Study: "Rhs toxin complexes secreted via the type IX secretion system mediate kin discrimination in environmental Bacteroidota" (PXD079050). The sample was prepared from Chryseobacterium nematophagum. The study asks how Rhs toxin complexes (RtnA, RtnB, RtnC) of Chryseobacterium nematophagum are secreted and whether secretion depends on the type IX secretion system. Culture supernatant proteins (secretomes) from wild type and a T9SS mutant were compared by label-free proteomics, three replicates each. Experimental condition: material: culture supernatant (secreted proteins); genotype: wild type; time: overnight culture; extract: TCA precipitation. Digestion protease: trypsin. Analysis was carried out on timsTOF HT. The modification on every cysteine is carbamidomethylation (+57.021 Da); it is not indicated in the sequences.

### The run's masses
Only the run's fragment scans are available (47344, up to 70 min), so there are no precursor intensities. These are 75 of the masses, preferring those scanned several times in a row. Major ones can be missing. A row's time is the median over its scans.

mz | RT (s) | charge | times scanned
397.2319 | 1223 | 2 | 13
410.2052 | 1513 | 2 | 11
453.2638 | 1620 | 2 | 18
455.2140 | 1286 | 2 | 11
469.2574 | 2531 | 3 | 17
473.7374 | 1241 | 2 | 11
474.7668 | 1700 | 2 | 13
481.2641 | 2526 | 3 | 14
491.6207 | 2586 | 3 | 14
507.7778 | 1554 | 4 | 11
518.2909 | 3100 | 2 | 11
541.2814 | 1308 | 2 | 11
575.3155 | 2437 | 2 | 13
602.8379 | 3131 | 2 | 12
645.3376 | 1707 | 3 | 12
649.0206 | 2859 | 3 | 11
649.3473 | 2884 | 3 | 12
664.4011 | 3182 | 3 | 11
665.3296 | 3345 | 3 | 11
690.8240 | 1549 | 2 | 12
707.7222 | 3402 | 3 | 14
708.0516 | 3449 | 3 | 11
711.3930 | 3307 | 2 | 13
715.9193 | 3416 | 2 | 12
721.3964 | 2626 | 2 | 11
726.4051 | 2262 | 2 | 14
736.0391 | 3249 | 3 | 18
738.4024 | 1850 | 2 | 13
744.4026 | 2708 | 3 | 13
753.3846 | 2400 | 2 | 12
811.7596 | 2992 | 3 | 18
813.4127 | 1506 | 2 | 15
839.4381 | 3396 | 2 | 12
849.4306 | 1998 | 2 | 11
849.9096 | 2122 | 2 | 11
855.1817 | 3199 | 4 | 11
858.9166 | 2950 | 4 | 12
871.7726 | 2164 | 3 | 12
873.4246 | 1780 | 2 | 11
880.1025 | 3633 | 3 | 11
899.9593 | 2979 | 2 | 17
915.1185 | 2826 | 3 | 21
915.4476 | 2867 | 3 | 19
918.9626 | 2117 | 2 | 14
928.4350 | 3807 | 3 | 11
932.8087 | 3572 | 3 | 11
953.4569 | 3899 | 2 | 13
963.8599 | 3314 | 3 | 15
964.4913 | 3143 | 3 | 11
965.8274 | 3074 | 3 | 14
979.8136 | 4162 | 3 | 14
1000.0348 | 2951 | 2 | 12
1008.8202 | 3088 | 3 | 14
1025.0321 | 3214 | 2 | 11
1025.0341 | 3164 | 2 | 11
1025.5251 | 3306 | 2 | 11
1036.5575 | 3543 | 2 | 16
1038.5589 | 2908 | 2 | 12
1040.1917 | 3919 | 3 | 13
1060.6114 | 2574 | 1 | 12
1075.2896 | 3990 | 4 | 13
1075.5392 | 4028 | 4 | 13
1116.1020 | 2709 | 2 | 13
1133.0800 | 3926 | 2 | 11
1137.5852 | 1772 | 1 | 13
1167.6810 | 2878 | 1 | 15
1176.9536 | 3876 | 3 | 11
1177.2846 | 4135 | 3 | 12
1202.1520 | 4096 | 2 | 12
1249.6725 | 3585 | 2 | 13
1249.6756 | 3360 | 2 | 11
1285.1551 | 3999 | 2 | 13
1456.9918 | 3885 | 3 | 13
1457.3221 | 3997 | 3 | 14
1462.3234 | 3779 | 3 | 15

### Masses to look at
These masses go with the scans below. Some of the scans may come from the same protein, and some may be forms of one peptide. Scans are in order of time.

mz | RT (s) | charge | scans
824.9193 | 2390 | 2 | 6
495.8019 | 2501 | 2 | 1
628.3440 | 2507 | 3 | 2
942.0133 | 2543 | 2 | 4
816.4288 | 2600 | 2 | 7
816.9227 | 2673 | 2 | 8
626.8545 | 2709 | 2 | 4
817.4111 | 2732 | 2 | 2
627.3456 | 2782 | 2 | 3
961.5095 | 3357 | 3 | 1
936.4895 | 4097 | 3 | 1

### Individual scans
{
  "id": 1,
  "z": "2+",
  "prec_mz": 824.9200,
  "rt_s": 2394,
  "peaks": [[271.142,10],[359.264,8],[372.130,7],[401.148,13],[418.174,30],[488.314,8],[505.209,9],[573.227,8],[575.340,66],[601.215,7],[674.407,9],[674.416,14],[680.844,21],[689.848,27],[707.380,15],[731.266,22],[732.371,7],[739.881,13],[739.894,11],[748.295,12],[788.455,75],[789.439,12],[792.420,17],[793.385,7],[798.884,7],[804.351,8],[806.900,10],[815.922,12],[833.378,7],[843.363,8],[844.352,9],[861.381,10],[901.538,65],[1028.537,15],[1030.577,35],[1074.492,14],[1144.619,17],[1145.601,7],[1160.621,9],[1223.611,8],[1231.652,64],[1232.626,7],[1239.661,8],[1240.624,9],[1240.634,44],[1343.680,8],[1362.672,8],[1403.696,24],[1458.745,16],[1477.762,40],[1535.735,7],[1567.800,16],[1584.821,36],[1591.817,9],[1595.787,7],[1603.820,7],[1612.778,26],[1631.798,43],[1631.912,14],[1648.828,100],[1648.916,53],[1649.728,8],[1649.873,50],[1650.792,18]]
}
Interpretation: GNVM[+15.9949]SNQ[+0.9840]INVSELVK [98%]
Assigned peaks:
| m/z | ion |
|---|---|
| 359.264 | y3 |
| 488.314 | y4 |
| 575.340 | y5 |
| 674.407 | y6 |
| 788.455 | y7 |
| 901.538 | y8 |
| 1030.577 | y9 |
| 1144.619 | y10 |
| 1231.652 | y11 |
| 689.848 | y12++ |
| 1477.762 | y13 |
| 1591.817 | y14 |
| 271.142 | b3 |
| 418.174 | b4 |
| 505.209 | b5 |
| 748.295 | b7 |
| 861.381 | b8 |
| 1074.492 | b10 |
| 680.844 | y12-H2O++ |
| 401.148 | b4-NH3 |
| 731.266 | b7-NH3 |
| 843.363 | b8-H2O |
| 844.352 | b8-NH3 |
| 815.922 | p-H2O++ |
| 1648.828 | p |

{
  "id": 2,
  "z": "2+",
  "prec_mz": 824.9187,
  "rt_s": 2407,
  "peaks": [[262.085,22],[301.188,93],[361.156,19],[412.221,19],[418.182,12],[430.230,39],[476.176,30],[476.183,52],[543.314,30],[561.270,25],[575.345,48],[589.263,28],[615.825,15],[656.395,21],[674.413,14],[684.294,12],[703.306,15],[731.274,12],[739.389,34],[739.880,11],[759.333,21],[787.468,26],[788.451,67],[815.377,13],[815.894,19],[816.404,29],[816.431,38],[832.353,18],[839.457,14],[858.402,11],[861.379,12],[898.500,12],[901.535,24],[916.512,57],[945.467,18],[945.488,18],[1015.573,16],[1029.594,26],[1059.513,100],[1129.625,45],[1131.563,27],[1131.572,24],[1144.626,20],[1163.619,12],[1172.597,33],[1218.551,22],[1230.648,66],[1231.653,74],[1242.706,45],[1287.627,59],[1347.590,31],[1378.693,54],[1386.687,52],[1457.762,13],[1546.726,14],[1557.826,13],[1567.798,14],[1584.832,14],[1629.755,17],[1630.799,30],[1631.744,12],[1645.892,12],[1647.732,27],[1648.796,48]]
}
Same precursor as scan 1 and at about the same time. A modification may sit on another residue here, which would move the fragments between the two sites. Recurring here: scan 1's b4, b8, y5, y6, y7, y8, y10 and y11.
Interpretation: GNVM[+15.9949]SN[+0.9840]QINVSELVK [95%]; or GNVM[+15.9949]SNQ[+0.9840]INVSELVK [5%]
Assigned peaks, taking the likeliest candidate:
| m/z | ion |
|---|---|
| 575.345 | y5 |
| 674.413 | y6 |
| 788.451 | y7 |
| 901.535 | y8 |
| 1029.594 | y9 |
| 1144.626 | y10 |
| 1231.653 | y11 |
| 1378.693 | y12 |
| 739.389 | y13++ |
| 418.182 | b4 |
| 861.379 | b8 |
| 656.395 | y6-H2O |
| 684.294 | b7-CH4SO |
| 731.274 | b7-NH3 |
| 815.894 | p-H2O++ |
| 816.404 | p-NH3++ |
| 361.156 | internal-NVM[+15.9949] |

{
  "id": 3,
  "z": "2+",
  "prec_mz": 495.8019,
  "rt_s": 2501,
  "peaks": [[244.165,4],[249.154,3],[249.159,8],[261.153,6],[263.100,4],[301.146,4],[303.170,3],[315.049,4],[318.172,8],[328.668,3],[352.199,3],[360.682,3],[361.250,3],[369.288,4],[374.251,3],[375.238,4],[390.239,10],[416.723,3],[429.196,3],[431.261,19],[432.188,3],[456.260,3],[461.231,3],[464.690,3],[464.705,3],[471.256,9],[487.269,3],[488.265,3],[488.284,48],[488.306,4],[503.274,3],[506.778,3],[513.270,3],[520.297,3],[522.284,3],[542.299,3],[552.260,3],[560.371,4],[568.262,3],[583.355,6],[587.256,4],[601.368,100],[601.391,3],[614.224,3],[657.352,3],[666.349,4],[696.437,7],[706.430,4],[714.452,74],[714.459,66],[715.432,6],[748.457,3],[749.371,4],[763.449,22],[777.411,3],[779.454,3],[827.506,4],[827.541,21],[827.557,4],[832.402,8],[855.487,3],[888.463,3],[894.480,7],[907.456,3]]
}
Interpretation: YLIIGLGNK [99%]
Assigned peaks:
| m/z | ion |
|---|---|
| 261.153 | y2 |
| 431.261 | y4 |
| 488.284 | y5 |
| 601.368 | y6 |
| 714.452 | y7 |
| 827.541 | y8 |
| 390.239 | b3 |
| 471.256 | y5-NH3 |
| 249.159 | a2 |

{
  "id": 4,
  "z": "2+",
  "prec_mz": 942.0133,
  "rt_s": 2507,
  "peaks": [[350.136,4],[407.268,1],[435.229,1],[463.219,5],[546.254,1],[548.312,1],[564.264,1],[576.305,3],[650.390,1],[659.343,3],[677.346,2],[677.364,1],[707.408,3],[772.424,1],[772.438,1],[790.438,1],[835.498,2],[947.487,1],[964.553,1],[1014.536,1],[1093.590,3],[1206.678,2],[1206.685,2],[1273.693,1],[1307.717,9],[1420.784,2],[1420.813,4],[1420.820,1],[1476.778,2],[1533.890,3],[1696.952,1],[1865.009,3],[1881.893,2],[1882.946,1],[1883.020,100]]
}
Interpretation: GEYIITIEEKGKDIFK [99%]
Assigned peaks:
| m/z | ion |
|---|---|
| 407.268 | y3 |
| 650.390 | y5 |
| 707.408 | y6 |
| 835.498 | y7 |
| 964.553 | y8 |
| 1093.590 | y9 |
| 1206.678 | y10 |
| 1307.717 | y11 |
| 1420.813 | y12 |
| 1533.890 | y13 |
| 1696.952 | y14 |
| 350.136 | b3 |
| 463.219 | b4 |
| 576.305 | b5 |
| 677.346 | b6 |
| 790.438 | b7 |
| 1476.778 | b13 |
| 659.343 | b6-H2O |
| 772.424 | b7-H2O |
| 548.312 | a5 |
| 1883.020 | p |

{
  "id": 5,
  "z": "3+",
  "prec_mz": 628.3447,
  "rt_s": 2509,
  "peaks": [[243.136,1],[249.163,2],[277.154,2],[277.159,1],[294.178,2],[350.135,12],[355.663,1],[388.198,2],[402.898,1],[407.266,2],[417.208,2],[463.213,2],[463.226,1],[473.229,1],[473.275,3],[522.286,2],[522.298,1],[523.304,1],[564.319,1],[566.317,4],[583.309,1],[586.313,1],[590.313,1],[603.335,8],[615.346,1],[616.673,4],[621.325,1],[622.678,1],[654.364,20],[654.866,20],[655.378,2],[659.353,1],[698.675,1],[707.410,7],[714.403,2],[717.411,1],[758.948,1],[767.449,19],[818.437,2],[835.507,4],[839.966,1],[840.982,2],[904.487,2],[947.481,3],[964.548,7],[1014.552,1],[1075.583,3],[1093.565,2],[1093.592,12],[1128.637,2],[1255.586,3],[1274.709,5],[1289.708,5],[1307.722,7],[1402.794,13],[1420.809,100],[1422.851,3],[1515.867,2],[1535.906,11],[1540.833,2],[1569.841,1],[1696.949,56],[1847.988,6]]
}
Same neutral mass as scan 4, in a different charge state and at about the same time. Recurring here: that scan's y3, y6, y7, y8, y9, y11, y12 and y14.
Interpretation: GEYIITIEEKGKDIFK [99%]
Assigned peaks:
| m/z | ion |
|---|---|
| 407.266 | y3 |
| 522.298 | y4 |
| 707.410 | y6 |
| 835.507 | y7 |
| 964.548 | y8 |
| 1093.592 | y9 |
| 1307.722 | y11 |
| 654.364 | y11++ |
| 1420.809 | y12 |
| 767.449 | y13++ |
| 1696.949 | y14 |
| 350.135 | b3 |
| 277.154 | y2-NH3 |
| 1075.583 | y9-H2O |
| 1289.708 | y11-H2O |
| 1402.794 | y12-H2O |
| 243.136 | internal-IE |
| 473.229 | internal-TIEE |
| 654.866 | y11++ M+1 |

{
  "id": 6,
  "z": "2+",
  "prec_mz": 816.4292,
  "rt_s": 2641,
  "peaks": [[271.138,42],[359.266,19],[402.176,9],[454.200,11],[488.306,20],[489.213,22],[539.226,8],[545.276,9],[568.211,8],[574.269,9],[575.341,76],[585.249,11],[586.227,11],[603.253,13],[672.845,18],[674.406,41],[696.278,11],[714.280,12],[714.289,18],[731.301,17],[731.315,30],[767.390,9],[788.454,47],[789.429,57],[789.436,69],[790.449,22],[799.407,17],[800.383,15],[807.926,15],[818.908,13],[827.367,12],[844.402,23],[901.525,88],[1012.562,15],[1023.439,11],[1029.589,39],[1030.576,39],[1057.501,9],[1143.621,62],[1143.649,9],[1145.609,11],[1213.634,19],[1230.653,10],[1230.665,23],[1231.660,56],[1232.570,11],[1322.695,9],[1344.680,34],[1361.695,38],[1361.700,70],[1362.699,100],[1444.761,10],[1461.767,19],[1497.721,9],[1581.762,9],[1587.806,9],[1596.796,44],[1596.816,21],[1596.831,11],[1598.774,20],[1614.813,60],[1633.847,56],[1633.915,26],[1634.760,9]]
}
Against scan 2, this peptide measures about 16.98 Da lighter. Shared peaks include scan 2's y5, y6, y7, y8 and y9. Moved by the same mass: scan 2's b8 to 844.402, y12 to 1361.700.
Interpretation: GNVMSNQINVSELVK [99%]
Assigned peaks:
| m/z | ion |
|---|---|
| 359.266 | y3 |
| 488.306 | y4 |
| 575.341 | y5 |
| 674.406 | y6 |
| 788.454 | y7 |
| 901.525 | y8 |
| 1029.589 | y9 |
| 1143.649 | y10 |
| 1230.665 | y11 |
| 1361.700 | y12 |
| 271.138 | b3 |
| 402.176 | b4 |
| 489.213 | b5 |
| 603.253 | b6 |
| 731.315 | b7 |
| 844.402 | b8 |
| 1057.501 | b10 |
| 1012.562 | y9-NH3 |
| 1213.634 | y11-NH3 |
| 1344.680 | y12-NH3 |
| 672.845 | y12-NH3++ |
| 585.249 | b6-H2O |
| 586.227 | b6-NH3 |
| 714.289 | b7-NH3 |
| 827.367 | b8-NH3 |
| 807.926 | p-NH3++ |
| 1362.699 | y12 M+1 |

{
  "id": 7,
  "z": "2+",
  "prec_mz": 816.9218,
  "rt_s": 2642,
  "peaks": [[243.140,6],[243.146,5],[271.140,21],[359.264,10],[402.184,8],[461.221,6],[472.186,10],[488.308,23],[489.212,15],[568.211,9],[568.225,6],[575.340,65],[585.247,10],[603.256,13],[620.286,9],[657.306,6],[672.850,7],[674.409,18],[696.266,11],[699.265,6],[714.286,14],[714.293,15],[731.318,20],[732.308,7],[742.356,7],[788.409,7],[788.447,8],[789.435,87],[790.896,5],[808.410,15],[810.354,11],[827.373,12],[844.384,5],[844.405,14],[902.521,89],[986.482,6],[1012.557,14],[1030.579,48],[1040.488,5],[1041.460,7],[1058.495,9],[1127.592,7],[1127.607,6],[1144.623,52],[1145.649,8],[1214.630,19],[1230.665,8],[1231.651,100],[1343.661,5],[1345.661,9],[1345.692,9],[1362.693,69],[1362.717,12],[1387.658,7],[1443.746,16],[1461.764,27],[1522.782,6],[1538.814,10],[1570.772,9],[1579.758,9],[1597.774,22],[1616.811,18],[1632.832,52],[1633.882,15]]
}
Against scan 6, this peptide measures about 0.99 Da heavier. Shared peaks include that scan's b5, b6, b7, b8, y3, y4, y5 and y6. Moved by the same mass: that scan's b10 to 1058.495, y7 to 789.435, y8 to 902.521, y9 to 1030.579, y10 to 1144.623.
Interpretation: GNVMSNQIN[+0.9840]VSELVK [99%]
Assigned peaks:
| m/z | ion |
|---|---|
| 359.264 | y3 |
| 488.308 | y4 |
| 575.340 | y5 |
| 674.409 | y6 |
| 789.435 | y7 |
| 902.521 | y8 |
| 1030.579 | y9 |
| 1144.623 | y10 |
| 1231.651 | y11 |
| 1362.693 | y12 |
| 1461.764 | y13 |
| 788.409 | y14++ |
| 271.140 | b3 |
| 402.184 | b4 |
| 489.212 | b5 |
| 603.256 | b6 |
| 731.318 | b7 |
| 844.405 | b8 |
| 1058.495 | b10 |
| 1387.658 | b13 |
| 1012.557 | y9-H2O |
| 1127.592 | y10-NH3 |
| 1214.630 | y11-NH3 |
| 1345.661 | y12-NH3 |
| 672.850 | y12-H2O++ |
| 1443.746 | y13-H2O |
| 472.186 | b5-NH3 |
| 585.247 | b6-H2O |
| 714.286 | b7-NH3 |
| 827.373 | b8-NH3 |
| 1040.488 | b10-H2O |
| 1041.460 | b10-NH3 |
| 243.146 | a3 |
| 461.221 | a5 |
| 808.410 | p-NH3++ |
| 1632.832 | p |

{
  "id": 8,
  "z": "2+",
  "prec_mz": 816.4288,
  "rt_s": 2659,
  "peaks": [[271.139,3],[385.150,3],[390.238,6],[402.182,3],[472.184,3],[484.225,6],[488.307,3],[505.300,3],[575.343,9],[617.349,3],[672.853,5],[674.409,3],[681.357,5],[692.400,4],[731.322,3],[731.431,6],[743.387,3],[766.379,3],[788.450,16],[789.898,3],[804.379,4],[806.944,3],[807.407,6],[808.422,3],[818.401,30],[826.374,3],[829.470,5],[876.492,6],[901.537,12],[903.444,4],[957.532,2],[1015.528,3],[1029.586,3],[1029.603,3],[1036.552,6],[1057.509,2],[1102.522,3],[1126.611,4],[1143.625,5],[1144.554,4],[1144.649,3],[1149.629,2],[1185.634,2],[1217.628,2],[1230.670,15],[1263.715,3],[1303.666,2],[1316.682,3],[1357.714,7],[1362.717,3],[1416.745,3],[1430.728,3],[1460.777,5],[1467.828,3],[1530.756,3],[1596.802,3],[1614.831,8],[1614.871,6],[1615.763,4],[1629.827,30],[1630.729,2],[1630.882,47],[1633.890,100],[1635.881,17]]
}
The same precursor as scan 6 and at about the same time. Shared peaks include scan 6's y4, y5, y6, y7, y8, y9, y10 and y11.
Interpretation: GNVMSNQINVSELVK [99%]
Assigned peaks:
| m/z | ion |
|---|---|
| 488.307 | y4 |
| 575.343 | y5 |
| 674.409 | y6 |
| 788.450 | y7 |
| 901.537 | y8 |
| 1029.586 | y9 |
| 1143.625 | y10 |
| 1230.670 | y11 |
| 681.357 | y12++ |
| 1460.777 | y13 |
| 271.139 | b3 |
| 402.182 | b4 |
| 731.322 | b7 |
| 1057.509 | b10 |
| 1144.554 | b11 |
| 1126.611 | y10-NH3 |
| 672.853 | y12-NH3++ |
| 385.150 | b4-NH3 |
| 472.184 | b5-NH3 |
| 826.374 | b8-H2O |
| 807.407 | p-H2O++ |

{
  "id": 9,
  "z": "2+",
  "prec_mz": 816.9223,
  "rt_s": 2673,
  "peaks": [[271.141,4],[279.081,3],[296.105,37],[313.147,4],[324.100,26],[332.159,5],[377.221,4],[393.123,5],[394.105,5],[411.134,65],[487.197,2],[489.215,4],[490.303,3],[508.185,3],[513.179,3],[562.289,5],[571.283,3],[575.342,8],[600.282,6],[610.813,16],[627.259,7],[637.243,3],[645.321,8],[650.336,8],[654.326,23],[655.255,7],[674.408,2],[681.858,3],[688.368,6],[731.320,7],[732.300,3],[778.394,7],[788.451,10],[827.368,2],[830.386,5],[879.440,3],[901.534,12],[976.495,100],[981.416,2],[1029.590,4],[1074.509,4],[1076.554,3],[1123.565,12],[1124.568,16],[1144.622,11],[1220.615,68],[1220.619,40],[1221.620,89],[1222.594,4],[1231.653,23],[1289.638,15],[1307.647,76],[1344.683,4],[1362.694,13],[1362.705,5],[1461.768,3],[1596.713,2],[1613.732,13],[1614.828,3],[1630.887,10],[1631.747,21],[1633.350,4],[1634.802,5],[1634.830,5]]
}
Same precursor as scan 7. A modification may sit on another residue here, which would move the fragments between the two sites. Shared peaks include that scan's b3, b5, y5, y6, y10, y11, y12 and y13.
Interpretation: GNVMSN[+0.9840]QINVSELVK [80%]; or GNVMSNQ[+0.9840]INVSELVK [10%]
Assigned peaks, taking the likeliest candidate:
| m/z | ion |
|---|---|
| 575.342 | y5 |
| 674.408 | y6 |
| 788.451 | y7 |
| 901.534 | y8 |
| 1029.590 | y9 |
| 1144.622 | y10 |
| 1231.653 | y11 |
| 1362.694 | y12 |
| 681.858 | y12++ |
| 1461.768 | y13 |
| 271.141 | b3 |
| 489.215 | b5 |
| 732.300 | b7 |
| 1344.683 | y12-H2O |
| 827.368 | b8-H2O |

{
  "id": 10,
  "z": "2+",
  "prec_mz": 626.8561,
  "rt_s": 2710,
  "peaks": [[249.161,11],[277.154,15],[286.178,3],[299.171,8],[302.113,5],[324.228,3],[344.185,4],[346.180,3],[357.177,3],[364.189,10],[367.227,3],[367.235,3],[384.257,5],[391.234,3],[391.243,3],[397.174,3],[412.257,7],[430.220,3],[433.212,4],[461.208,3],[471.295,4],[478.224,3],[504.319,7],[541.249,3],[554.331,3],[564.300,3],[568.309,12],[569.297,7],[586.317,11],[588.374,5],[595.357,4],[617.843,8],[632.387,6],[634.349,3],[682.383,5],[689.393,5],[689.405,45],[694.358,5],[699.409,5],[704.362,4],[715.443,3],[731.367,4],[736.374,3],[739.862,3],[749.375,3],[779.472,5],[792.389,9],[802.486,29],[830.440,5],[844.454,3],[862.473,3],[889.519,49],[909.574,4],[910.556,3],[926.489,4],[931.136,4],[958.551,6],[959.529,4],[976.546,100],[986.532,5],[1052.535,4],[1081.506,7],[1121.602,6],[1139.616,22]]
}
Interpretation: IYSSIGQLIMK [99%]
Assigned peaks:
| m/z | ion |
|---|---|
| 391.234 | y3 |
| 504.319 | y4 |
| 632.387 | y5 |
| 689.405 | y6 |
| 802.486 | y7 |
| 889.519 | y8 |
| 976.546 | y9 |
| 1139.616 | y10 |
| 277.154 | b2 |
| 364.189 | b3 |
| 564.300 | b5 |
| 749.375 | b7 |
| 862.473 | b8 |
| 958.551 | y9-H2O |
| 959.529 | y9-NH3 |
| 1121.602 | y10-H2O |
| 346.180 | b3-H2O |
| 433.212 | b4-H2O |
| 731.367 | b7-H2O |
| 844.454 | b8-H2O |
| 249.161 | a2 |
| 617.843 | p-H2O++ |
| 299.171 | internal-IGQ |
| 412.257 | internal-IGQL |

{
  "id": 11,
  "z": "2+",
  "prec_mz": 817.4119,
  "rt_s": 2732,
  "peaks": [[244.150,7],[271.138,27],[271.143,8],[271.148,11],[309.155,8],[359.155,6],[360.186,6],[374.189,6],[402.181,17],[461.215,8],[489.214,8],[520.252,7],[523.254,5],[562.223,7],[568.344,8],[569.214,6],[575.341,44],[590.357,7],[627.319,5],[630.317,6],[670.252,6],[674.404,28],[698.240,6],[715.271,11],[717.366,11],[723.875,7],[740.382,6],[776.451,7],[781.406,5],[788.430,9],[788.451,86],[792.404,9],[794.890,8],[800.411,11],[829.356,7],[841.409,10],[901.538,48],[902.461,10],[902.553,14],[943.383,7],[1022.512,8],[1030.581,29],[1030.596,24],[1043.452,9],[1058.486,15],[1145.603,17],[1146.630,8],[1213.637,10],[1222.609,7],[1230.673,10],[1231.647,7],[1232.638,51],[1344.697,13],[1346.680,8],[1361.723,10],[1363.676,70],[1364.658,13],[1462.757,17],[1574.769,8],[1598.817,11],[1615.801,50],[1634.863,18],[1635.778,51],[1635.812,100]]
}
Relative to scan 7, this peptide measures about 0.98 Da heavier. Recurring here: that scan's b3, b4, b5, y5, y6 and y9. Moved by the same mass: scan 7's y10 to 1145.603, y11 to 1232.638, y12 to 1363.676, y13 to 1462.757.
Interpretation: GNVMSN[+0.9840]Q[+0.9840]INVSELVK [99%]
Assigned peaks:
| m/z | ion |
|---|---|
| 575.341 | y5 |
| 674.404 | y6 |
| 788.451 | y7 |
| 901.538 | y8 |
| 1030.581 | y9 |
| 1145.603 | y10 |
| 1232.638 | y11 |
| 1363.676 | y12 |
| 1462.757 | y13 |
| 271.138 | b3 |
| 402.181 | b4 |
| 489.214 | b5 |
| 715.271 | b7-H2O |
| 943.383 | b9-NH3 |
| 374.189 | a4 |
| 461.215 | a5 |

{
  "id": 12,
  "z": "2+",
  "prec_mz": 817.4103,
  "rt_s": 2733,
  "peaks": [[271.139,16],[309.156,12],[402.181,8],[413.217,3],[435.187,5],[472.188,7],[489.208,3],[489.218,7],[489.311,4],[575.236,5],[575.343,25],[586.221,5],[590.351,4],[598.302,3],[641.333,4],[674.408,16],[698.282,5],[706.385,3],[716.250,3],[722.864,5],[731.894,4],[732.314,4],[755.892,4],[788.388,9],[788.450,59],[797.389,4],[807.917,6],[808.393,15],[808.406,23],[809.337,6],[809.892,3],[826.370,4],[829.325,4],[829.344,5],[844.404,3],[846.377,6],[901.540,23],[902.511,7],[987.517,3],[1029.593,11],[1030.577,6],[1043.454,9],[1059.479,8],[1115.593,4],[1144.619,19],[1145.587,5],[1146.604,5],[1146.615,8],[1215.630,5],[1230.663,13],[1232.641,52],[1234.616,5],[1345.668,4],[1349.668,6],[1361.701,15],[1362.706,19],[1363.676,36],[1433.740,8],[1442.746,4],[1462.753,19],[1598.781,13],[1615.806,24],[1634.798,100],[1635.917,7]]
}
Same precursor as scan 11 and at about the same time. Recurring here: scan 11's y6, y7, y8, y9, y10, y11, y12 and y13.
Interpretation: GNVMSN[+0.9840]Q[+0.9840]INVSELVK [70%]
Assigned peaks:
| m/z | ion |
|---|---|
| 575.343 | y5 |
| 674.408 | y6 |
| 788.450 | y7 |
| 901.540 | y8 |
| 1030.577 | y9 |
| 1145.587 | y10 |
| 1232.641 | y11 |
| 1363.676 | y12 |
| 1462.753 | y13 |
| 271.139 | b3 |
| 402.181 | b4 |
| 489.208 | b5 |
| 846.377 | b8 |
| 1059.479 | b10 |
| 1215.630 | y11-NH3 |
| 1345.668 | y12-H2O |
| 722.864 | y13-H2O++ |
| 472.188 | b5-NH3 |
| 586.221 | b6-H2O |
| 716.250 | b7-NH3 |
| 829.344 | b8-NH3 |
| 808.406 | p-H2O++ |

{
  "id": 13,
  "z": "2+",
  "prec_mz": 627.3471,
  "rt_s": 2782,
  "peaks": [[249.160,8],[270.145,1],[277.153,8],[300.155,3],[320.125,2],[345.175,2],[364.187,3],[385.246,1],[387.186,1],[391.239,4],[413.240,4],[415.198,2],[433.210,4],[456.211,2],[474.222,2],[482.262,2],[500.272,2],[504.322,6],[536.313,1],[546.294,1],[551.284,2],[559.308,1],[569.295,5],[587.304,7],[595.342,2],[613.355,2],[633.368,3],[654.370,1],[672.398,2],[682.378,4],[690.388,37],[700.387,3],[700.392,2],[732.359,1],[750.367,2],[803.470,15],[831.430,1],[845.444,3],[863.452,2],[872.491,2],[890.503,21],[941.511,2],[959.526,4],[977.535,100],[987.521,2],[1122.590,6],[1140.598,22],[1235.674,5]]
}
Against scan 10, this peptide measures about 0.98 Da heavier. Recurring here: that scan's b2, b3, y3 and y4. Moved by the same mass: scan 10's b7 to 750.367, b8 to 863.452, y5 to 633.368, y6 to 690.388, y7 to 803.470.
Interpretation: IYSSIGQ[+0.9840]LIMK [99%]
Assigned peaks:
| m/z | ion |
|---|---|
| 391.239 | y3 |
| 504.322 | y4 |
| 633.368 | y5 |
| 690.388 | y6 |
| 803.470 | y7 |
| 890.503 | y8 |
| 977.535 | y9 |
| 1140.598 | y10 |
| 277.153 | b2 |
| 364.187 | b3 |
| 750.367 | b7 |
| 863.452 | b8 |
| 872.491 | y8-H2O |
| 1122.590 | y10-H2O |
| 433.210 | b4-H2O |
| 546.294 | b5-H2O |
| 732.359 | b7-H2O |
| 845.444 | b8-H2O |
| 249.160 | a2 |
| 300.155 | internal-IGQ[+0.9840] |
| 345.175 | internal-SSIG |
| 387.186 | internal-SIGQ[+0.9840] |
| 413.240 | internal-IGQ[+0.9840]L |

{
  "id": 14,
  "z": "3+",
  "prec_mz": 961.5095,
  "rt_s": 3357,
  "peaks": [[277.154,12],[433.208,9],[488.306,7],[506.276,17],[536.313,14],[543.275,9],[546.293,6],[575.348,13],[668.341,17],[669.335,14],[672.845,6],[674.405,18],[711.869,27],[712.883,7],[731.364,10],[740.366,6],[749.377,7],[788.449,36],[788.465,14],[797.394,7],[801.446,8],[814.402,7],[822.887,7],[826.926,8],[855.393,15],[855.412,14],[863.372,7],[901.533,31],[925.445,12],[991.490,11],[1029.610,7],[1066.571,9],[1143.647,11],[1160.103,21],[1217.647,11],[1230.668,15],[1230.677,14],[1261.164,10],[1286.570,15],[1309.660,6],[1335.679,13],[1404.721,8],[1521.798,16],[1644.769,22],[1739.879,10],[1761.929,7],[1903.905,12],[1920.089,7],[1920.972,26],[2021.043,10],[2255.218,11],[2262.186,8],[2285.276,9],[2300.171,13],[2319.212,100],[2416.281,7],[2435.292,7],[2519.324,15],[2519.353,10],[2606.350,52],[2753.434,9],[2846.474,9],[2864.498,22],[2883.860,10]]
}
Compared with scan 1, the neutral mass is about 1233.68 Da heavier. The peaks in common include that scan's y4, y5, y6, y7 and y8.
Interpretation: IYSSIGQLIM[+15.9949]KGN[+0.9840]VMSNQINVSELVK [95%]
Assigned peaks:
| m/z | ion |
|---|---|
| 488.306 | y4 |
| 575.348 | y5 |
| 674.405 | y6 |
| 788.449 | y7 |
| 901.533 | y8 |
| 1029.610 | y9 |
| 1143.647 | y10 |
| 1230.668 | y11 |
| 2021.043 | y18 |
| 2262.186 | y20 |
| 2319.212 | y21 |
| 1160.103 | y21++ |
| 2519.324 | y23 |
| 2606.350 | y24 |
| 277.154 | b2 |
| 749.377 | b7 |
| 711.869 | b13++ |
| 1521.798 | b14 |
| 826.926 | b15++ |
| 1739.879 | b16 |
| 991.490 | b18++ |
| 672.845 | y12-NH3++ |
| 2255.218 | y21-CH4SO |
| 433.208 | b4-H2O |
| 546.293 | b5-H2O |
| 731.364 | b7-H2O |
| 1404.721 | b13-H2O |

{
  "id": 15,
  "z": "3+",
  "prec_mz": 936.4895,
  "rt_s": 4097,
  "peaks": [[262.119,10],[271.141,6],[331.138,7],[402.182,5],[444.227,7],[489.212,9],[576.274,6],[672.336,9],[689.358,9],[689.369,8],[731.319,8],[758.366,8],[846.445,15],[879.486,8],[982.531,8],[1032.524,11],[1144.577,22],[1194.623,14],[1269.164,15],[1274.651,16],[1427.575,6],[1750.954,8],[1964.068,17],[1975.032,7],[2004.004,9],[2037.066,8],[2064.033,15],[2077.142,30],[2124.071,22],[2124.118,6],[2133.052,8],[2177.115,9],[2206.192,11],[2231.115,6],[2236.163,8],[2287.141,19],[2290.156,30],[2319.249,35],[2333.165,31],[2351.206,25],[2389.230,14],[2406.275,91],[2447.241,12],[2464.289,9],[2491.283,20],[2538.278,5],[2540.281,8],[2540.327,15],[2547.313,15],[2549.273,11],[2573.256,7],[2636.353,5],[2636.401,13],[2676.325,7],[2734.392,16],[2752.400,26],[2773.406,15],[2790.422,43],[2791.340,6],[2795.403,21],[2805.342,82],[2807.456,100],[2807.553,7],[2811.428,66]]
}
Relative to scan 6, the neutral mass is about 1175.60 Da heavier. The peaks in common include scan 6's b3, b4, b5 and b7. Moved by the same mass: scan 6's y5 to 1750.954 (y15 here), y7 to 1964.068 (y17 here), y8 to 2077.142 (y18 here), y10 to 2319.249 (y20 here), y11 to 2406.275 (y21 here).
Interpretation: GNVMSNQINVSELVKGEYIITIEEK [85%]
Assigned peaks:
| m/z | ion |
|---|---|
| 1194.623 | y10 |
| 1750.954 | y15 |
| 1964.068 | y17 |
| 982.531 | y17++ |
| 2077.142 | y18 |
| 2319.249 | y20 |
| 2406.275 | y21 |
| 1269.164 | y22++ |
| 846.445 | y22+++ |
| 2636.401 | y23 |
| 271.141 | b3 |
| 402.182 | b4 |
| 489.212 | b5 |
| 731.319 | b7 |
| 2290.156 | b21 |
| 2389.230 | y21-NH3 |
| 2807.456 | p |

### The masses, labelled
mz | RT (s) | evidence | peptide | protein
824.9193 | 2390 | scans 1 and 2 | GNVM[+15.9949]SNQ[+0.9840]INVSELVK | T9SS C-terminal target domain-containing protein (A0A3M7L5T4)
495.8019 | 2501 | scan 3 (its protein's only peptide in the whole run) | YLIIGLGNK | pth (rests on one peptide)
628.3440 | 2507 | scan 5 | GEYIITIEEKGKDIFK | T9SS C-terminal target domain-containing protein (A0A3M7L5T4)
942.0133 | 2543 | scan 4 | GEYIITIEEKGKDIFK | T9SS C-terminal target domain-containing protein (A0A3M7L5T4)
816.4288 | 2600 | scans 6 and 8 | GNVMSNQINVSELVK | T9SS C-terminal target domain-containing protein (A0A3M7L5T4)
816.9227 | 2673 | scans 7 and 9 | GNVMSNQIN[+0.9840]VSELVK | T9SS C-terminal target domain-containing protein (A0A3M7L5T4)
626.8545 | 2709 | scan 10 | IYSSIGQLIMK | T9SS C-terminal target domain-containing protein (A0A3M7L5T4)
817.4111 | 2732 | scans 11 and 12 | GNVMSN[+0.9840]Q[+0.9840]INVSELVK | T9SS C-terminal target domain-containing protein (A0A3M7L5T4)
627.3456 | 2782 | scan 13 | IYSSIGQ[+0.9840]LIMK | T9SS C-terminal target domain-containing protein (A0A3M7L5T4)
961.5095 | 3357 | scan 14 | IYSSIGQLIM[+15.9949]KGN[+0.9840]VMSNQINVSELVK | T9SS C-terminal target domain-containing protein (A0A3M7L5T4)
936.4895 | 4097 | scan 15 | GNVMSNQINVSELVKGEYIITIEEK | T9SS C-terminal target domain-containing protein (A0A3M7L5T4)

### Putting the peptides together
- Scans 1, 2, 4, 5, 6, 7, 8, 9, 10, 11, 13, 14 and 15: 5 peptides of T9SS C-terminal target domain-containing protein (D1632_17430, A0A3M7L5T4). These scans cover residues 921-962 of its 968 residues. Scan 12 may belong here too.